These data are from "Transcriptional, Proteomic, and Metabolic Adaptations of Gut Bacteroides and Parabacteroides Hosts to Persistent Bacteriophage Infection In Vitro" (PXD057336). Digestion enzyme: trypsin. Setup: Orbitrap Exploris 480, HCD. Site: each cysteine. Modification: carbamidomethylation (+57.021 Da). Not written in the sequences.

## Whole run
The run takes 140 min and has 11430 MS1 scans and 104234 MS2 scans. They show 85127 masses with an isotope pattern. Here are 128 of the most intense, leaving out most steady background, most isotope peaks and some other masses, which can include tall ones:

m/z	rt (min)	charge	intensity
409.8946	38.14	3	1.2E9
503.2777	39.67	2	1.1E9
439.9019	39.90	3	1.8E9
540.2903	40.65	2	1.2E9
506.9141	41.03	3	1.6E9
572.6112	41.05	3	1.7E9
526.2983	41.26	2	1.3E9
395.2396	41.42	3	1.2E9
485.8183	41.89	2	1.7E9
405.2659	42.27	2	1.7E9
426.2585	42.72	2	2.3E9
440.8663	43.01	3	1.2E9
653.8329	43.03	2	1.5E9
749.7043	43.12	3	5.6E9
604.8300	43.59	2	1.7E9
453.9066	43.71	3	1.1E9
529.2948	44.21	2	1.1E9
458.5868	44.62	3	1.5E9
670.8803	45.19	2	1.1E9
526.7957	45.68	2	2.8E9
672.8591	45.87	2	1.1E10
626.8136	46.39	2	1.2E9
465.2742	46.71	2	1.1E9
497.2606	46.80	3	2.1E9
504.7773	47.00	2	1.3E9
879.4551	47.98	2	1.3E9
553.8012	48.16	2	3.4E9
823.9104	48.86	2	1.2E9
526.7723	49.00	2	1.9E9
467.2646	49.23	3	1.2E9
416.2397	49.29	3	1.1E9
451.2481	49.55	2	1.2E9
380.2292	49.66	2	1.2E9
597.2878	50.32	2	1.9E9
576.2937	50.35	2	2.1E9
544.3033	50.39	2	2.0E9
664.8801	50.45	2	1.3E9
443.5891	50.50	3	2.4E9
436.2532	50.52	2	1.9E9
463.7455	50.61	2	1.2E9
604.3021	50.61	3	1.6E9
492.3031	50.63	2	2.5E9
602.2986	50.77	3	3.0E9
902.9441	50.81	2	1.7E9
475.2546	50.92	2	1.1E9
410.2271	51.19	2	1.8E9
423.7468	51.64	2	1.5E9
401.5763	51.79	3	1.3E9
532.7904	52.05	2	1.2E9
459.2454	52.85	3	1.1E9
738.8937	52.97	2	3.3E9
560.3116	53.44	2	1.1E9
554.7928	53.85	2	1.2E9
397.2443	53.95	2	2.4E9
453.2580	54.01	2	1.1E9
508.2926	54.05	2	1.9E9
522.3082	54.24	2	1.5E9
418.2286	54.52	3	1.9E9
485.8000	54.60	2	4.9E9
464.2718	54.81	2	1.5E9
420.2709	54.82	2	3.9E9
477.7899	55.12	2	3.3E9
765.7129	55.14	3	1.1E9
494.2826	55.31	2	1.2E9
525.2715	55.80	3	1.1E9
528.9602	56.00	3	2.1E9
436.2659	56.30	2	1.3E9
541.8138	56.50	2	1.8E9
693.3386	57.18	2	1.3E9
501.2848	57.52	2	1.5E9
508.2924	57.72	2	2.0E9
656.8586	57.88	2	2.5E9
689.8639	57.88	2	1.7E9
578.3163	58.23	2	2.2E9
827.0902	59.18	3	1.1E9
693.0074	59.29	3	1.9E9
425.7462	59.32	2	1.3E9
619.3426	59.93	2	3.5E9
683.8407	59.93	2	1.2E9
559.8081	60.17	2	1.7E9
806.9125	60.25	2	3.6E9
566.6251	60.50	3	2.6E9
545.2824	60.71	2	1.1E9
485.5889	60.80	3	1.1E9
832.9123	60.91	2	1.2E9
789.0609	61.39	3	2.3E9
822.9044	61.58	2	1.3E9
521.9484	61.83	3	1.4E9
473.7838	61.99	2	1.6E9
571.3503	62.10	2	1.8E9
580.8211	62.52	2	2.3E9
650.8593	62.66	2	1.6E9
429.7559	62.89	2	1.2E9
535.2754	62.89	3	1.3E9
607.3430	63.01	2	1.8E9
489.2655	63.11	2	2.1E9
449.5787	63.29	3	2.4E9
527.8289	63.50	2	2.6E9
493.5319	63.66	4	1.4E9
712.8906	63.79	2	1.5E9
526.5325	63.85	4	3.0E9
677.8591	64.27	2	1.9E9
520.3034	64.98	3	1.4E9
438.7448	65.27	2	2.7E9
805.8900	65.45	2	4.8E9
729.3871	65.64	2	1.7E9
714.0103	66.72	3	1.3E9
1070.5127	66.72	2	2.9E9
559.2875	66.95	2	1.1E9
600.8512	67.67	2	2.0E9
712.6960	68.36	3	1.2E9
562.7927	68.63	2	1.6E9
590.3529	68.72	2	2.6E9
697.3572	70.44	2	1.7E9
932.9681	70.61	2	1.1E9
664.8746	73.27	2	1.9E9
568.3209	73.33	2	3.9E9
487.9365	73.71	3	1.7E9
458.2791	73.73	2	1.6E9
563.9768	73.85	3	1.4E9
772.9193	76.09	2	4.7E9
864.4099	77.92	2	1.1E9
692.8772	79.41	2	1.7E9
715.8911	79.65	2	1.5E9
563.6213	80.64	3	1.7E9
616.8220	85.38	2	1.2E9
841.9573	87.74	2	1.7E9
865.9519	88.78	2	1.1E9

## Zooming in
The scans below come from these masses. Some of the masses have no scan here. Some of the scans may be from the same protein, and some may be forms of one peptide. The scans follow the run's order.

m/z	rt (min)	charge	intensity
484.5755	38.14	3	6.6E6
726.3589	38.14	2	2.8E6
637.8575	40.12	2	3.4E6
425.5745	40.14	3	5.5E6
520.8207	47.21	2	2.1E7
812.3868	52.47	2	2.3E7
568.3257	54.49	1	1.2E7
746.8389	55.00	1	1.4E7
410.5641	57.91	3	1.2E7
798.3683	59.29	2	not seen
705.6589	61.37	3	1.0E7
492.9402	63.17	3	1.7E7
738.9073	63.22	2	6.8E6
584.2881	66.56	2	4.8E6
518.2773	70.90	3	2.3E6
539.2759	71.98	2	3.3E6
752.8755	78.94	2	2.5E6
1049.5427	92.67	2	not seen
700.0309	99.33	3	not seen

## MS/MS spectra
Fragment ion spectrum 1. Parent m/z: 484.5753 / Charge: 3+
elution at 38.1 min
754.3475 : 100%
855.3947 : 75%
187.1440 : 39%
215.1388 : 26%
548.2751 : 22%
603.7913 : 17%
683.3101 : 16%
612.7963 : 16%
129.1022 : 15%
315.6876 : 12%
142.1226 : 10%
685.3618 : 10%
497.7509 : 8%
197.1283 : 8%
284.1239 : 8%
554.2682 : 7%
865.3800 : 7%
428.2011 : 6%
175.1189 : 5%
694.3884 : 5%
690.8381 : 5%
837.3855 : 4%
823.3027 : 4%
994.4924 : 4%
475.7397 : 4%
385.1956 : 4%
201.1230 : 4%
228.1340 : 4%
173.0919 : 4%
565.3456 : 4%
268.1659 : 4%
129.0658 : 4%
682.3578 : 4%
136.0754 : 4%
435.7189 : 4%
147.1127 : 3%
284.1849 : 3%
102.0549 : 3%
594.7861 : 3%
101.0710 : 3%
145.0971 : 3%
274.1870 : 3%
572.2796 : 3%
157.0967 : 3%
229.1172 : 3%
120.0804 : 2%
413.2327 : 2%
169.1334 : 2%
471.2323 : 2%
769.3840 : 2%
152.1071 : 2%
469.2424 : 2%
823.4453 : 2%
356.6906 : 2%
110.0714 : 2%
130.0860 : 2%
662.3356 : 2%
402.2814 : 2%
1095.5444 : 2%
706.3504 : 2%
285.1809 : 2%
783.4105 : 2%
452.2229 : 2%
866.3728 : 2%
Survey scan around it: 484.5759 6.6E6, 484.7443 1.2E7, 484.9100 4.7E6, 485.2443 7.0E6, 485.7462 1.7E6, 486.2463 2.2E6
Possible identities:
- AGVETGNEEYKVR (confidence 99%)
From: T9SS C-terminal target domain-containing protein (BILFYP9_01621, A0A6N2TN21, Bacteroides intestinalis)
Ion assignments:
y1	175.1189
y2	274.1870
y3	402.2814
y4	565.3456
y5	694.3884
y7^2	469.2424
y8	994.4924
y8^2	497.7509
y9	1095.5444
y9^2	548.2751
y10^2	612.7963
y11^2	662.3356
y12^2	690.8381
b2	129.0658
b3	228.1340
y10-H2O^2	603.7913
a2	101.0710
Imm-E	102.0549
Imm-Y	136.0754

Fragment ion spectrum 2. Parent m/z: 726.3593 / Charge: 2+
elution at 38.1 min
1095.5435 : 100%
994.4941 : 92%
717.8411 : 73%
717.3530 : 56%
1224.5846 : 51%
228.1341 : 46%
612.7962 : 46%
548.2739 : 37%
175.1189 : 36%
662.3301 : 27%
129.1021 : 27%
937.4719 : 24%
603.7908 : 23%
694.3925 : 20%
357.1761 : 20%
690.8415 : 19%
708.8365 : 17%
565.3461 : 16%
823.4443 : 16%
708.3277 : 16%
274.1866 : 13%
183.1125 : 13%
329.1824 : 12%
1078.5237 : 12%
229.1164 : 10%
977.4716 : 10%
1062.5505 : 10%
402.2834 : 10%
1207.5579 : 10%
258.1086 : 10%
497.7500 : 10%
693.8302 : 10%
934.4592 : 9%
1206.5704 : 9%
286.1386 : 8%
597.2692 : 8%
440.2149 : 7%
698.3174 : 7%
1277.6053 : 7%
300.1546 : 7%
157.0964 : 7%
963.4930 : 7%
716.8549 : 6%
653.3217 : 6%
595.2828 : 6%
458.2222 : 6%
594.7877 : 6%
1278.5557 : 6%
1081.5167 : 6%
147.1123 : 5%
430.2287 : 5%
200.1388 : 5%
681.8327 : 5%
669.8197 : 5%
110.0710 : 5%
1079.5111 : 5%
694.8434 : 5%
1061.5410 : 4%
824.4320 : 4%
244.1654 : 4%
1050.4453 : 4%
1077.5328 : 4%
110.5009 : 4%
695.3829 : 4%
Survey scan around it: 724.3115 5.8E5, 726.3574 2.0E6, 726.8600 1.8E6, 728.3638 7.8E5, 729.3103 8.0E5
The same neutral mass as scan 1, in a different charge state and at about the same time. The peaks in common include that scan's y5, y8, y8^2, y9, y9^2, y10^2, y11^2 and y12^2.
Possible identities:
- AGVETGNEEYKVR (confidence 99%)
From: T9SS C-terminal target domain-containing protein (BILFYP9_01621, A0A6N2TN21, Bacteroides intestinalis)
Ion assignments:
y1	175.1189
y2	274.1866
y3	402.2834
y4	565.3461
y5	694.3925
y7	937.4719
y8	994.4941
y8^2	497.7500
y9	1095.5435
y9^2	548.2739
y10	1224.5846
y10^2	612.7962
y11^2	662.3301
y12^2	690.8415
b3	228.1341
b4	357.1761
b5	458.2222
b10	1050.4453
b12	1277.6053
y8-NH3	977.4716
y9-H2O	1077.5328
y9-NH3	1078.5237
y10-H2O	1206.5704
y10-NH3	1207.5579
y10-H2O^2	603.7908
y11-H2O^2	653.3217
y12-H2O^2	681.8327
b5-H2O	440.2149
a3	200.1388
a4	329.1824
a5	430.2287
prec-H2O^2	717.3530
prec-NH3^2	717.8411
int(GV-CO)	129.1021
int(GV)	157.0964
int(VE)	229.1164
int(GVE)	286.1386

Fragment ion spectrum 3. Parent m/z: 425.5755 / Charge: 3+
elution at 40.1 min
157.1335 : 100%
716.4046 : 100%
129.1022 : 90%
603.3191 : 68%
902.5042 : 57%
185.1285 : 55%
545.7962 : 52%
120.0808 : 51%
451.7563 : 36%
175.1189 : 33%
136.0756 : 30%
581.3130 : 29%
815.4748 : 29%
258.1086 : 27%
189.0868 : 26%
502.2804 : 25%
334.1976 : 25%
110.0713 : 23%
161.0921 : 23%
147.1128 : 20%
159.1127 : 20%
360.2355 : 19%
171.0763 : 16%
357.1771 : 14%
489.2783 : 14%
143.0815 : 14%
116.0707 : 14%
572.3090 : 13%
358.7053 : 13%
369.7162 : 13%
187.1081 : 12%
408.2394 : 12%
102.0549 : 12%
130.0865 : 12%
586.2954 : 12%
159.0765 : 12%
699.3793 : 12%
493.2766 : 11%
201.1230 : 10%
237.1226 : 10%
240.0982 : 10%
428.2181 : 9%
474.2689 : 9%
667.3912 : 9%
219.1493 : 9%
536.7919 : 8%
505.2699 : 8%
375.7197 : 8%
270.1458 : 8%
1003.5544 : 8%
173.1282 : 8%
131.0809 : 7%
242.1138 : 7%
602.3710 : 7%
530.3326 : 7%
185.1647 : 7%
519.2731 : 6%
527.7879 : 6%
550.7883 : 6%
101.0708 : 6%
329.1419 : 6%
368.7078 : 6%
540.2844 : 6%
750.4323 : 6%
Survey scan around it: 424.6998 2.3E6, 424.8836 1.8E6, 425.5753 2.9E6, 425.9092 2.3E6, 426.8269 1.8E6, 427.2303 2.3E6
Possible identities:
- LASTSVLNEGKR (confidence 99%)
From: Arabinogalactan endo-beta-1,4-galactanase (ganB, A0A6N2TFS0, Bacteroides intestinalis)
Ion assignments:
y1	175.1189
y3	360.2355
y4	489.2783
y5	603.3191
y6	716.4046
y6^2	358.7053
y7	815.4748
y7^2	408.2394
y8	902.5042
y8^2	451.7563
y9	1003.5544
y9^2	502.2804
y10^2	545.7962
y11^2	581.3130
b2	185.1285
y5-NH3	586.2954
y6-NH3	699.3793
y9-H2O^2	493.2766
y10-H2O^2	536.7919
y11-H2O^2	572.3090
a2	157.1335
int(AS-CO)	131.0809
int(AS)	159.0765
int(SV-CO)	159.1127
int(ST-CO)	161.0921
int(ST-H2O)	171.0763
int(SV)	187.1081
int(ST)	189.0868
int(LNE)	357.1771
Imm-E	102.0549

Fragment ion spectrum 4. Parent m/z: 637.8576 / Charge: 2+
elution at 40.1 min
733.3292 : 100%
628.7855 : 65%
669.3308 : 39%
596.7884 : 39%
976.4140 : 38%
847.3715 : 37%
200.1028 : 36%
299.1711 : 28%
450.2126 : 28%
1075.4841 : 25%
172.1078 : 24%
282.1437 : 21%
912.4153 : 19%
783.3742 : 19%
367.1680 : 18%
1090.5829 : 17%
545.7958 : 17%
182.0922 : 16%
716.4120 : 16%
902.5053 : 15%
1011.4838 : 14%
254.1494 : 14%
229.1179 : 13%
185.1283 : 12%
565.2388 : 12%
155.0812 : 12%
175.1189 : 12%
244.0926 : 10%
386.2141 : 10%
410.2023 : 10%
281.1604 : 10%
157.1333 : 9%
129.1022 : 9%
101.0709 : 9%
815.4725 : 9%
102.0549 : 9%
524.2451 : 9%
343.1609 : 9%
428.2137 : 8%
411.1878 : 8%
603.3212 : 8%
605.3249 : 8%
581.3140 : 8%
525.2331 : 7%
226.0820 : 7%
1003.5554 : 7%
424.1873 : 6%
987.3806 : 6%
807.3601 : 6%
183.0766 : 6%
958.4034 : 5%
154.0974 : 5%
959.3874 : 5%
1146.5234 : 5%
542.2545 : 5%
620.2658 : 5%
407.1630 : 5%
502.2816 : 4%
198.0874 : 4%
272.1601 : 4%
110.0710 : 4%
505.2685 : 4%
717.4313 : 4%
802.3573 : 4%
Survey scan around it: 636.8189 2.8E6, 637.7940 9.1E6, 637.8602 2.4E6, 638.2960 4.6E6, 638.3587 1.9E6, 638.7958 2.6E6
The same neutral mass as scan 3, at another charge and at about the same time. The peaks in common include scan 3's y1, y5, y7, y8, y9, y9^2, y10^2 and y11^2.
Possible identities:
- LASTSVLNEGKR (confidence 99%)
From: Arabinogalactan endo-beta-1,4-galactanase (ganB, A0A6N2TFS0, Bacteroides intestinalis)
Ion assignments:
y1	175.1189
y5	603.3212
y7	815.4725
y8	902.5053
y9	1003.5554
y9^2	502.2816
y10	1090.5829
y10^2	545.7958
y11^2	581.3140
b2	185.1283
b3	272.1601
b3-H2O	254.1494
a2	157.1333
Imm-E	102.0549
Likely co-fragmented peptide: QAVENPADGAM[+15.9949]R, 2+, precursor 637.79. Ions: b2 200.1028, b3 299.1711, b4 428.2137, y4 450.2126, b5 542.2545, y5 565.2388, y7 733.3292, y8 847.3715, y9 976.4140, y10 1075.4841, y11 1146.5234

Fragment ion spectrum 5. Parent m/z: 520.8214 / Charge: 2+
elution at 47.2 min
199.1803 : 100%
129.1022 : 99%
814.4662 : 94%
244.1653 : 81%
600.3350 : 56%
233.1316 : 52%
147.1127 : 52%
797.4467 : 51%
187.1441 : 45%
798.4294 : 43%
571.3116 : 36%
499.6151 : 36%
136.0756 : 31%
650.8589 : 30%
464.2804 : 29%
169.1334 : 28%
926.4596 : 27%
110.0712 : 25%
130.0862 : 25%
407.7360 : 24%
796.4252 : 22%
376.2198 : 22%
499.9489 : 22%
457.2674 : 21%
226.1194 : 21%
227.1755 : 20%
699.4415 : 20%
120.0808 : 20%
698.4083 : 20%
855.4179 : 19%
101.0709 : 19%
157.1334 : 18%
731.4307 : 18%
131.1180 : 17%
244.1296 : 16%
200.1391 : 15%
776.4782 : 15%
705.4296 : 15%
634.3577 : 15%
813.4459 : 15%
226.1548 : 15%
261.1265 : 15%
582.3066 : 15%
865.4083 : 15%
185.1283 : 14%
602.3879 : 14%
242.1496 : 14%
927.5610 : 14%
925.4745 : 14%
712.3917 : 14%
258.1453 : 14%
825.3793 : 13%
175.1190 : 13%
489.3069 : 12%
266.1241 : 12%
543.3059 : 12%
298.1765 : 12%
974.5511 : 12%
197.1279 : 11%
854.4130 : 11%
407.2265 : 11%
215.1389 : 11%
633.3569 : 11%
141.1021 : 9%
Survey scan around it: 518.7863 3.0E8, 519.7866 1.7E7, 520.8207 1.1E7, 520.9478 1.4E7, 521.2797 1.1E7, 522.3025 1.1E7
Possible identities:
- LIDKVEVPK (confidence 99%)
From: MoxR family ATPase (DWX27_09740, A0AAQ0LNY2, Bacteroides intestinalis)
Ion assignments:
y1	147.1127
y2	244.1653
y6	699.4415
y7	814.4662
y7^2	407.7360
y8^2	464.2804
b2	227.1755
b6	698.4083
y1-H2O	129.1022
y1-NH3	130.0862
y2-H2O	226.1548
y7-NH3	797.4467
a2	199.1803
Likely co-fragmented peptide: M[+15.9949]ITPQDKELLTQK, 3+, precursor 520.95. Ions: b2 261.1265, y3 376.2198, y4 489.3069, y5 602.3879, y6 731.4307, y8 974.5511

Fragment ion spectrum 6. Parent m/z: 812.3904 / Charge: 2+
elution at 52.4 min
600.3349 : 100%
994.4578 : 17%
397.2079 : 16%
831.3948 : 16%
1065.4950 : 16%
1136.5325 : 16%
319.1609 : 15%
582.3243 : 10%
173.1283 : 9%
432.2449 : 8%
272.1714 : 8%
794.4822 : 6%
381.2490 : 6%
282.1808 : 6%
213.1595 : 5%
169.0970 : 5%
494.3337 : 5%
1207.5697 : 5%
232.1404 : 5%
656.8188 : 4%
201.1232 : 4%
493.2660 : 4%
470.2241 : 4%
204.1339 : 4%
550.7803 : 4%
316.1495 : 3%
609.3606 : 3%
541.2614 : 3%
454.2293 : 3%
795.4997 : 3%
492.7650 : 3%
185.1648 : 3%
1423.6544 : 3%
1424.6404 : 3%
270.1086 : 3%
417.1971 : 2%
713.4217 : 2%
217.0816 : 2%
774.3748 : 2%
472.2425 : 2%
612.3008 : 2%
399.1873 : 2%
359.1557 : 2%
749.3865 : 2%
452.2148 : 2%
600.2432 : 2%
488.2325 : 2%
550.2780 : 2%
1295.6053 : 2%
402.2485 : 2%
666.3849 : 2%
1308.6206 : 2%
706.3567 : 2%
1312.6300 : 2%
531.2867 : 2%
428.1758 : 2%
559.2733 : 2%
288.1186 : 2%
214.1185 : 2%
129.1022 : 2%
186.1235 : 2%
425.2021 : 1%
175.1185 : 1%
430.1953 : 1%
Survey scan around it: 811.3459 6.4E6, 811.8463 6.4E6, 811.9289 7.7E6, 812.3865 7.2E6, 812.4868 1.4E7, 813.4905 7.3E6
Possible identities:
- SIDTAAAYGNEEAVGR (confidence 90%)
From: Glyoxal reductase (yvgN, A0A6N2V103, Bacteroides intestinalis)
Ion assignments:
y1	175.1185
y2	232.1404
y4	402.2485
y5	531.2867
y7	774.3748
y8	831.3948
y9	994.4578
y10	1065.4950
y11	1136.5325
y12	1207.5697
y13	1308.6206
y14	1423.6544
b2	201.1232
b3	316.1495
b4	417.1971
b5	488.2325
b6	559.2733
b4-H2O	399.1873
b5-H2O	470.2241
b6-H2O	541.2614
b7-H2O	612.3008
a2	173.1283
int(AAA)	214.1185
int(DTA-H2O)	270.1086
int(DTA)	288.1186
int(DTAA)	359.1557

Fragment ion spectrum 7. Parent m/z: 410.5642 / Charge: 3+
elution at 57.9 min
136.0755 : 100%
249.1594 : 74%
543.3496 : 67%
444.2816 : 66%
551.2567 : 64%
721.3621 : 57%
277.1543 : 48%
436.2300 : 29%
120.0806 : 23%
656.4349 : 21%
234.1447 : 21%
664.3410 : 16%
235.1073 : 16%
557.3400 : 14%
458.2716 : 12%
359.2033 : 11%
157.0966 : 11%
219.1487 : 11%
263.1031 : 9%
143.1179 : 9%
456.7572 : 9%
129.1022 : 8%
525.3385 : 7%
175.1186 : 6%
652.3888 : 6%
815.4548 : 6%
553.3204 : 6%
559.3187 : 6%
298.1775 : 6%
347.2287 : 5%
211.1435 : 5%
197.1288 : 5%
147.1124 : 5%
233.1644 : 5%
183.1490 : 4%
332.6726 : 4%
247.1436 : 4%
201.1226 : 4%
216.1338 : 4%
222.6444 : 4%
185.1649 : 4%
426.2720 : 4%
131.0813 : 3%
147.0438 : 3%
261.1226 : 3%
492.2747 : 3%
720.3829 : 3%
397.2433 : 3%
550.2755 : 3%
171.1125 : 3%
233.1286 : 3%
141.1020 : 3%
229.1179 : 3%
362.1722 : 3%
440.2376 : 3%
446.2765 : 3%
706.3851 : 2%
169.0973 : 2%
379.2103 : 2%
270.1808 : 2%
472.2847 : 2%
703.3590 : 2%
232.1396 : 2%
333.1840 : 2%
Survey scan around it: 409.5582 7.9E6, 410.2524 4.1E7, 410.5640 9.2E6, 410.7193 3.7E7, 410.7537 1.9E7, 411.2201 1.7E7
Possible identities:
- FVAPYVLQHR (confidence 99%)
From: MoxR family ATPase (DWX27_09740, A0AAQ0LNY2, Bacteroides intestinalis)
Ion assignments:
y1	175.1186
y3	440.2376
y4	553.3204
y5	652.3888
y6	815.4548
y7^2	456.7572
y8^2	492.2747
b2	247.1436
a2	219.1487
int(LQH)	379.2103
Imm-F	120.0806
Imm-Y	136.0755
Likely co-fragmented peptide: YLVPLSK, 2+, precursor 410.25. Ions: y1 147.1124, y2 234.1447, b2 277.1543, y3 347.2287, y4 444.2816, y5 543.3496, y6 656.4349

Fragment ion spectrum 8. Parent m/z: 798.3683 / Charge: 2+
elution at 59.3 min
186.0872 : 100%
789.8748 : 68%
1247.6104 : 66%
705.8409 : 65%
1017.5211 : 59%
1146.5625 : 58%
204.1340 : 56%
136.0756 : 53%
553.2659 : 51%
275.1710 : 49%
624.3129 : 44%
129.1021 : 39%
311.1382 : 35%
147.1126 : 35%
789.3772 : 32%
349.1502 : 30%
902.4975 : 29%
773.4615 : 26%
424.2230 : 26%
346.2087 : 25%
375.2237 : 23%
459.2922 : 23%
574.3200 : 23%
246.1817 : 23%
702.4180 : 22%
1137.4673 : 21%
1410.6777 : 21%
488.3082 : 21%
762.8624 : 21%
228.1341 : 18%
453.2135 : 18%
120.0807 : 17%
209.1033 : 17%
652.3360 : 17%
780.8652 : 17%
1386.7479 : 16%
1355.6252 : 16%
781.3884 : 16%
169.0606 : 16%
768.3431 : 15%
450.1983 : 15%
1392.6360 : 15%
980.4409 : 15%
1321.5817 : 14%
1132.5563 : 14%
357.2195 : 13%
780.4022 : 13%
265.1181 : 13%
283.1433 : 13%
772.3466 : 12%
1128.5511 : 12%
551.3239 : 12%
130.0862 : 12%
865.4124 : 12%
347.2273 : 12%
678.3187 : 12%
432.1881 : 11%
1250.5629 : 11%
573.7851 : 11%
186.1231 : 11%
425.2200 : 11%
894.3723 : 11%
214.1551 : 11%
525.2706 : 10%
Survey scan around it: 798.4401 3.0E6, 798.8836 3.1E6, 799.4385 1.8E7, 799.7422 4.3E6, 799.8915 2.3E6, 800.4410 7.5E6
Possible identities: none found

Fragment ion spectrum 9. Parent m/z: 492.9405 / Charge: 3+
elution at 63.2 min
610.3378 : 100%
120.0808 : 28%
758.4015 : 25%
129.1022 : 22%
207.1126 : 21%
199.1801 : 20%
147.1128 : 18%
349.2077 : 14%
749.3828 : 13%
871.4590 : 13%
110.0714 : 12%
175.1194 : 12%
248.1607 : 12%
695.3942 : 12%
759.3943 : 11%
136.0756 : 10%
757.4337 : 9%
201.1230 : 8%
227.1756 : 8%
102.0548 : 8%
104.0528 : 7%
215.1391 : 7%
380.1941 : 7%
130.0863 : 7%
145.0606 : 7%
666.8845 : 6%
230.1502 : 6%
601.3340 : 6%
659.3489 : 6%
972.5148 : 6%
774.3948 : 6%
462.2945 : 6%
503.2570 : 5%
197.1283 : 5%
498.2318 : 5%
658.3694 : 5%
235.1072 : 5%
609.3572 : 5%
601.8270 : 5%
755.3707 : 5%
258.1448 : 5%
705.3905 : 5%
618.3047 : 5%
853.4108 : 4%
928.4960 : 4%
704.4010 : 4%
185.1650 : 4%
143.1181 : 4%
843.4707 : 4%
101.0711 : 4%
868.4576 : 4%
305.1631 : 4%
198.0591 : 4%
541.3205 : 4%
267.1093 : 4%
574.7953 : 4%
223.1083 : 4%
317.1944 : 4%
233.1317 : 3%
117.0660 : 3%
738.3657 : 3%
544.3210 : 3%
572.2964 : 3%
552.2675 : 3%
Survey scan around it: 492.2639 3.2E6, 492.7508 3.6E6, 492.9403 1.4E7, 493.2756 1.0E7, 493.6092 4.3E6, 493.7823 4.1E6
Possible identities:
- SGIPREDLFITTK (confidence 99%)
From: Glyoxal reductase (yvgN, A0A6N2V103, Bacteroides intestinalis)
Ion assignments:
y1	147.1128
y2	248.1607
y3	349.2077
y4	462.2945
y5	609.3572
y10^2	610.3378
y11^2	666.8845
y12^2	695.3942
b2	145.0606
b3	258.1448
b7	755.3707
b8	868.4576
y1-H2O	129.1022
y1-NH3	130.0863
y10-H2O^2	601.3340
y10-NH3^2	601.8270
y11-NH3^2	658.3694
a2	117.0660
a3	230.1502
int(IT-H2O)	197.1283
int(IT)	215.1391
int(PRED)	498.2318
Imm-E	102.0548
Imm-F	120.0808

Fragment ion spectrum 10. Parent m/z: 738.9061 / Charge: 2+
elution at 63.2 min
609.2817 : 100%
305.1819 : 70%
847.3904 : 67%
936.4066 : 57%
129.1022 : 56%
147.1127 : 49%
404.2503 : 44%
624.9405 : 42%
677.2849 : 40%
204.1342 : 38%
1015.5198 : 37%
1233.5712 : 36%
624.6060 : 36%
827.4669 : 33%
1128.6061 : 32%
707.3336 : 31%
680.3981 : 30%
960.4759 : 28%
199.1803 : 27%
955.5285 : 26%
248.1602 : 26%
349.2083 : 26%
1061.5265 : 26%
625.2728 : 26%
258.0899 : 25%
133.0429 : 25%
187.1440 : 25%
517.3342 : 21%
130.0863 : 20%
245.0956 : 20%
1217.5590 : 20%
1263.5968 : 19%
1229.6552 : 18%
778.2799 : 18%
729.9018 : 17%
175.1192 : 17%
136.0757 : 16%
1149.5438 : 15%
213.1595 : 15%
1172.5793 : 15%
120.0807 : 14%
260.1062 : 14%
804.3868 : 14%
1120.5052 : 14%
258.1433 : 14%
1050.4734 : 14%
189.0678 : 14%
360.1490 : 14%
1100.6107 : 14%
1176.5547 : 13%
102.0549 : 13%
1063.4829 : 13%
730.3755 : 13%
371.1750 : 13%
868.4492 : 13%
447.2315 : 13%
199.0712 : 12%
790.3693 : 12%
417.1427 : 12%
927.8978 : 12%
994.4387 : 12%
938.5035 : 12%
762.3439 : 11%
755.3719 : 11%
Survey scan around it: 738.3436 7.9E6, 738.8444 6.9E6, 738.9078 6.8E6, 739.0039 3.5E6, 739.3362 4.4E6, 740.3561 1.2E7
The same neutral mass as scan 9, in a different charge state and at about the same time. Recurring here: scan 9's b3, b7, b8, y1, y2 and y3.
Possible identities:
- SGIPREDLFITTK (confidence 99%)
From: Glyoxal reductase (yvgN, A0A6N2V103, Bacteroides intestinalis)
Ion assignments:
y1	147.1127
y2	248.1602
y3	349.2083
b3	258.1433
b7	755.3719
b8	868.4492
b9	1015.5198
b10	1128.6061
b11	1229.6552
y1-H2O	129.1022
y1-NH3	130.0863
a10	1100.6107
prec-H2O^2	729.9018
Imm-E	102.0549
Imm-F	120.0807
Likely co-fragmented peptide: ESSGCQFYIVTGK, 2+, precursor 738.35. Ions: y2 204.1342, y3 305.1819, y4 404.2503, y5 517.3342, y6 680.3981, y7 827.4669, y8 955.5285, y10 1172.5793

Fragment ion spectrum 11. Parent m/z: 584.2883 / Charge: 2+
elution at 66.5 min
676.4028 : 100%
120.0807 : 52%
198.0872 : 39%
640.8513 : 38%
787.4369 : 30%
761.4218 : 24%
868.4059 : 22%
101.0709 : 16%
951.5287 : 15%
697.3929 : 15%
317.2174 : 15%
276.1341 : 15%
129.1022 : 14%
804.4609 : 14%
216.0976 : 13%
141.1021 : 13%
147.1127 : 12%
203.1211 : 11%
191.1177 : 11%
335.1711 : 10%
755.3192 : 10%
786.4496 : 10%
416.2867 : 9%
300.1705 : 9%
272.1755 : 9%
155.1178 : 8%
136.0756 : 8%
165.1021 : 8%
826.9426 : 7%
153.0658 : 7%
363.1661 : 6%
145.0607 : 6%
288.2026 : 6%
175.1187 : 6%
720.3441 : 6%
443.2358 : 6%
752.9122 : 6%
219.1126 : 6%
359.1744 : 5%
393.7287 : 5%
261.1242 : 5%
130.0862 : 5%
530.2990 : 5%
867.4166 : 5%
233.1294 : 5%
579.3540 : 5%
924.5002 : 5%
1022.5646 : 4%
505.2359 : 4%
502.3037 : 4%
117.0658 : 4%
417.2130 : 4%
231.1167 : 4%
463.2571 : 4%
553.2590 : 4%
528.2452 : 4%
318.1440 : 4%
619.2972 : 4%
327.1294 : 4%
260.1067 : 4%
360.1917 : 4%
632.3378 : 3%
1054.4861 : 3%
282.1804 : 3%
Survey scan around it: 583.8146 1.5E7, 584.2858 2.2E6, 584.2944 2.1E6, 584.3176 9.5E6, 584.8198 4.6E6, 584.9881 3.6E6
Possible identities:
- LWISDAGYDK (confidence 90%)
From: Glyoxal reductase (yvgN, A0A6N2V103, Bacteroides intestinalis)
Ion assignments:
y1	147.1127
y5	553.2590
y7	755.3192
y8	868.4059
y9	1054.4861
b2	300.1705
y1-H2O	129.1022
y1-NH3	130.0862
a2	272.1755
Imm-Y	136.0756
Likely co-fragmented peptide: GSAFQPYVGLK, 2+, precursor 583.81. Ions: b2 145.0607, b3 216.0976, y3 317.2174, b4 363.1661, y4 416.2867, y5 579.3540, y6 676.4028, y7 804.4609, y8 951.5287, y9 1022.5646

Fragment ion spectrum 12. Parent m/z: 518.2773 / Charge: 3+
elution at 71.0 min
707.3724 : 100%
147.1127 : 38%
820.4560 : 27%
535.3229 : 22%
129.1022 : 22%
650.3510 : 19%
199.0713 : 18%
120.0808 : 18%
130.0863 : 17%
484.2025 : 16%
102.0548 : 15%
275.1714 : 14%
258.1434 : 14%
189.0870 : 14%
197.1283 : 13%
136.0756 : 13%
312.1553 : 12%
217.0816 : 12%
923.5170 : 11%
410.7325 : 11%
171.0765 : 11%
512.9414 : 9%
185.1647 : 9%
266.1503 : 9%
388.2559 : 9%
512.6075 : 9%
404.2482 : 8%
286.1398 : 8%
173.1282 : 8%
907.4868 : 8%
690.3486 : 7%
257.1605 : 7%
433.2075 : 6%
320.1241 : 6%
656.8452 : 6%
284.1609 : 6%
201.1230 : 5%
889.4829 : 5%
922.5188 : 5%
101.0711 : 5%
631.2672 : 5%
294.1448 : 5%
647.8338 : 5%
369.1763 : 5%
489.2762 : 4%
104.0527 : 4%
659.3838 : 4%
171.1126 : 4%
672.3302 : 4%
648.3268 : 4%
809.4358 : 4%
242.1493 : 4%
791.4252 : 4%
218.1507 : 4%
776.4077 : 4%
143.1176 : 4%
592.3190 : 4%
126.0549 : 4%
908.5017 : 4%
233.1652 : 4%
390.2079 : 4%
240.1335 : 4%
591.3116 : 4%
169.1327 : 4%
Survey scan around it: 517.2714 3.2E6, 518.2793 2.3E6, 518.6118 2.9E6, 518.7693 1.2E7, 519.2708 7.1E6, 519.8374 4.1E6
Possible identities: unknown
Several fragments fit a peptide of similar m/z: ESLGDFLQK, 2+, precursor 518.77. Ions: y1 147.1127, b2 217.0816, y2 275.1714, y3 388.2559, y4 535.3229, y5 650.3510, y6 707.3724, y7 820.4560, y8 907.4868

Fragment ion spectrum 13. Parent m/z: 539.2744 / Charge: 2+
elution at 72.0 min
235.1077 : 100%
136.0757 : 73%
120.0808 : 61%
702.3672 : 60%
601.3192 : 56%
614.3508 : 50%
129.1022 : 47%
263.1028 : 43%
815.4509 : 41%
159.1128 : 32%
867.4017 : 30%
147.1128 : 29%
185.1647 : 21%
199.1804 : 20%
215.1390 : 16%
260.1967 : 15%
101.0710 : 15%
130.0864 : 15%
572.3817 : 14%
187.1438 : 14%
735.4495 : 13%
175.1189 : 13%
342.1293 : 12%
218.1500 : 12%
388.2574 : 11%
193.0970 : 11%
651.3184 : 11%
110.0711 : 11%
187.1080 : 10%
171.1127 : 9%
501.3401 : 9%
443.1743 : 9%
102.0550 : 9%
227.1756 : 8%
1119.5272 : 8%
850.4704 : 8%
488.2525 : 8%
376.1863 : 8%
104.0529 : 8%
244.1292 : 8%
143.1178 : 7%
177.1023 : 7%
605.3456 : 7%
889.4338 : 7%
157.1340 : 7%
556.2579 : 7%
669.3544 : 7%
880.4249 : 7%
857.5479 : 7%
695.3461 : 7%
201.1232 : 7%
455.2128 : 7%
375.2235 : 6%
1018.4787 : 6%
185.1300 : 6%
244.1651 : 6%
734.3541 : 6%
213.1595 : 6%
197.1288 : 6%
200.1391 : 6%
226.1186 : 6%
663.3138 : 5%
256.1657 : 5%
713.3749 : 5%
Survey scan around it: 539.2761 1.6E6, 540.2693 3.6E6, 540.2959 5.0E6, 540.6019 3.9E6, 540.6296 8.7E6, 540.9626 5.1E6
Possible identities:
- DFITPEDIK (confidence 99%)
From: MoxR family ATPase (DWX27_09740, A0AAQ0LNY2, Bacteroides intestinalis)
Ion assignments:
y1	147.1128
y2	260.1967
y3	375.2235
y5	601.3192
y6	702.3672
y7	815.4509
b2	263.1028
b3	376.1863
y1-H2O	129.1022
y1-NH3	130.0864
a2	235.1077
int(PED)	342.1293
int(TPED)	443.1743
int(PEDI)	455.2128
Imm-E	102.0550
Imm-F	120.0808

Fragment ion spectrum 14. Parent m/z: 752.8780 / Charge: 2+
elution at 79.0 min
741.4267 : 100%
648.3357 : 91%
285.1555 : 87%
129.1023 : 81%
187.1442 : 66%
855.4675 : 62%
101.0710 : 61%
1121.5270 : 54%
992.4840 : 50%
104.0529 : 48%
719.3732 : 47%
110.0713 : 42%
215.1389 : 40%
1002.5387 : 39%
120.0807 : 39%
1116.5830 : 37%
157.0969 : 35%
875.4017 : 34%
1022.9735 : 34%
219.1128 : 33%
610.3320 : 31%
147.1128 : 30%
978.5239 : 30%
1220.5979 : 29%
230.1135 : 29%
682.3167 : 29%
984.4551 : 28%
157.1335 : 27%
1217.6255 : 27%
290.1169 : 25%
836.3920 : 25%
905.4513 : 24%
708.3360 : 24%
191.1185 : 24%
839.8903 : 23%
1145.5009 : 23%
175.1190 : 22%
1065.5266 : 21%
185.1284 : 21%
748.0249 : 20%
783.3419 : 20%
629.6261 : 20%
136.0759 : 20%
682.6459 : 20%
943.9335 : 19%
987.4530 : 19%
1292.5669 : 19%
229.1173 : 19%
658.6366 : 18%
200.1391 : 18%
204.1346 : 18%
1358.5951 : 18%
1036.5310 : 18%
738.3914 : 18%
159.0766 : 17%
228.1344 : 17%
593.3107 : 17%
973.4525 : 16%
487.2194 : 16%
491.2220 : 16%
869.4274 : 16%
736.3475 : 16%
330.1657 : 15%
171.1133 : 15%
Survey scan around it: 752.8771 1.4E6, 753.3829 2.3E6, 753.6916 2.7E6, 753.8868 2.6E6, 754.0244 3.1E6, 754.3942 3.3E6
Possible identities:
- GVQVESWAPFAEGK (confidence 99%)
From: Glyoxal reductase (yvgN, A0A6N2V103, Bacteroides intestinalis)
Ion assignments:
y1	147.1128
y2	204.1346
y6	648.3357
y7	719.3732
y8	905.4513
y9	992.4840
y10	1121.5270
y11	1220.5979
b2	157.0969
b3	285.1555
a2	129.1023
Imm-Q	101.0710
Imm-F	120.0807
Likely co-fragmented peptide: TLASHALCIFGDHQDVMSTR, 3+, precursor 753.69. Ions: y1 175.1190, b2 215.1389, y5 593.3107, y6 708.3360, y7 836.3920, y8 973.4525, y10 1145.5009, y11 1292.5669

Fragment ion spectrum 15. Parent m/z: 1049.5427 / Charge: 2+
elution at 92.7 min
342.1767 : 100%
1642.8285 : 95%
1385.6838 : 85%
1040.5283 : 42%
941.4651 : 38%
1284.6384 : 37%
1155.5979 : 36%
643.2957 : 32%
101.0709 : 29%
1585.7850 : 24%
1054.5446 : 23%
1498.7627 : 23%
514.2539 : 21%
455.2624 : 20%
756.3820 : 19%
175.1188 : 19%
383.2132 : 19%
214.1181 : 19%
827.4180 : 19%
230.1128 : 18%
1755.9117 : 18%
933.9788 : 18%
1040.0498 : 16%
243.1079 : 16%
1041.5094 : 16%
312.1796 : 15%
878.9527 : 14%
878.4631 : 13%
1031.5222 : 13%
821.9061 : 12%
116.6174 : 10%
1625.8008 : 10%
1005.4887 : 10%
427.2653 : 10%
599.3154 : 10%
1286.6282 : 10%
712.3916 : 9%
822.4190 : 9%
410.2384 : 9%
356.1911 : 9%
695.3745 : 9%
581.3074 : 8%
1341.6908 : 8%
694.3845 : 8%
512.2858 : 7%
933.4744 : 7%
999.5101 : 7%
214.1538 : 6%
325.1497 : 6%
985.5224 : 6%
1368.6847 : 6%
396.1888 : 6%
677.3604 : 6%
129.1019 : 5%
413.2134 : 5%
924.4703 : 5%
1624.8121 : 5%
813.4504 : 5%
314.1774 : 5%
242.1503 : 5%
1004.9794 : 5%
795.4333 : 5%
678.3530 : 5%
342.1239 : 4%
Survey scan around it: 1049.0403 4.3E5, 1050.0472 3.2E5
Possible identities:
- VNQIGSLTETLNAIEMAHR selected as M+1 (confidence 90%)
From: Enolase (eno, A0A3E4IMF6, Bacteroides intestinalis)
Ion assignments:
y1	175.1188
y2	312.1796
y3	383.2132
y4	514.2539
y5	643.2957
y6	756.3820
y7	827.4180
y8	941.4651
y9	1054.5446
y10	1155.5979
y11	1284.6384
y12	1385.6838
y13	1498.7627
y14	1585.7850
y15	1642.8285
y15^2	821.9061
y16	1755.9117
y16^2	878.4631
y18^2	999.5101
b2	214.1181
b3	342.1767
b4	455.2624
b5	512.2858
b6	599.3154
b7	712.3916
b8	813.4504
b13	1341.6908
y12-NH3	1368.6847
y15-H2O	1624.8121
y15-NH3	1625.8008
y17-H2O^2	933.4744
y17-NH3^2	933.9788
b3-NH3	325.1497
b6-H2O	581.3074
b7-H2O	694.3845
b7-NH3	695.3745
b8-H2O	795.4333
b9-H2O	924.4703
a3	314.1774
a4	427.2653
prec-H2O^2	1040.0498
prec-NH3^2	1040.5283
int(QI-CO)	214.1538
int(QI)	242.1503
int(NQ)	243.1079
int(NQI)	356.1911
int(NQIG)	413.2134
Imm-Q	101.0709

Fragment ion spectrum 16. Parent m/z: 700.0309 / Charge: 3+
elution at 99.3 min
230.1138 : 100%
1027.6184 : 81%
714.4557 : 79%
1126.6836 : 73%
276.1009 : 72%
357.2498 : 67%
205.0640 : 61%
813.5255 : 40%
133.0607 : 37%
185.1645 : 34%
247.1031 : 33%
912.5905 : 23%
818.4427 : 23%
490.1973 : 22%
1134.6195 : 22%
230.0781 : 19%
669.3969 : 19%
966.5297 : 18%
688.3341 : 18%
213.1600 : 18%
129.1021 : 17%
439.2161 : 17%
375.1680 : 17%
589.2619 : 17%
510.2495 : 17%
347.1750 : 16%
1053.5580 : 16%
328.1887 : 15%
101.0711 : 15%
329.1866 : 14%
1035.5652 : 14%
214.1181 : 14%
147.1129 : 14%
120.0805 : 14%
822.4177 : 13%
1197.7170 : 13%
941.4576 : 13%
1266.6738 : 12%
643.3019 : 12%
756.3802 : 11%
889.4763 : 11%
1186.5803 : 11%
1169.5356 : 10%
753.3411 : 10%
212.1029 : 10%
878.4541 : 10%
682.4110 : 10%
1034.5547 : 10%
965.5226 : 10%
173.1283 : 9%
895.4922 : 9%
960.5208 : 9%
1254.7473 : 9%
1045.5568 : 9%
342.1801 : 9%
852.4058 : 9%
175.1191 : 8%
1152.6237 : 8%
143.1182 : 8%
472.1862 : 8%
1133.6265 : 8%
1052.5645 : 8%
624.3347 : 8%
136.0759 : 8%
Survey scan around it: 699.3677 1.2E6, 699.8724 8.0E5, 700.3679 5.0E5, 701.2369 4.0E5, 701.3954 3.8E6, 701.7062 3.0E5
Possible identities:
- VNQIGSLTETLNAIEMAHR selected as M+1 (confidence 70%)
- anything else (confidence 30%)
From: Enolase (eno, A0A3E4IMF6, Bacteroides intestinalis), if the peptide is right
Ion assignments:
y1	175.1191
y5	643.3019
y6	756.3802
y8	941.4576
y16^2	878.4541
b2	214.1181
b3	342.1801
Imm-Q	101.0711

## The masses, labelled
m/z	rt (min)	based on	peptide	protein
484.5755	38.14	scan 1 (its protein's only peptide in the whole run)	AGVETGNEEYKVR	T9SS C-terminal target domain-containing protein (A0A6N2TN21) (rests on one peptide)
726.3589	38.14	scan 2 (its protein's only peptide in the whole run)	AGVETGNEEYKVR	T9SS C-terminal target domain-containing protein (A0A6N2TN21) (rests on one peptide)
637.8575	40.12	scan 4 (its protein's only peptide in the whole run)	LASTSVLNEGKR	ganB (rests on one peptide)
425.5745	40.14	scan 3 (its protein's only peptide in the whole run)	LASTSVLNEGKR	ganB (rests on one peptide)
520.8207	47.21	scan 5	LIDKVEVPK	MoxR family ATPase (A0AAQ0LNY2)
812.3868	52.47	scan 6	SIDTAAAYGNEEAVGR	yvgN
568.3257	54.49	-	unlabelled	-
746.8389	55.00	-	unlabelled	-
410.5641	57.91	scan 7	FVAPYVLQHR	MoxR family ATPase (A0AAQ0LNY2)
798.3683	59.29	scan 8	unlabelled	-
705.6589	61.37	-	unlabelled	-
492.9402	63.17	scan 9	SGIPREDLFITTK	yvgN
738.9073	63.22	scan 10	SGIPREDLFITTK	yvgN
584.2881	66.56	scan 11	LWISDAGYDK	yvgN
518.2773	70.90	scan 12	unlabelled	-
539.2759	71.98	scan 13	DFITPEDIK	MoxR family ATPase (A0AAQ0LNY2)
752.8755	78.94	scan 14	GVQVESWAPFAEGK	yvgN
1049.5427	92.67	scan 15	VNQIGSLTETLNAIEMAHR selected as M+1	eno
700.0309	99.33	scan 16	VNQIGSLTETLNAIEMAHR selected as M+1 (uncertain)	eno, if the peptide is right

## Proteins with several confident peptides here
- Scans 5, 7 and 13: 3 peptides of MoxR family ATPase (DWX27_09740, A0AAQ0LNY2, Bacteroides intestinalis). These scans cover residues 277-295 and 316-324 of its 324 residues.
- Scans 6, 9, 10, 11 and 14: 4 peptides of Glyoxal reductase (yvgN, A0A6N2V103, Bacteroides intestinalis). These scans cover residues 42-57, 62-84 and 177-190 of its 280 residues.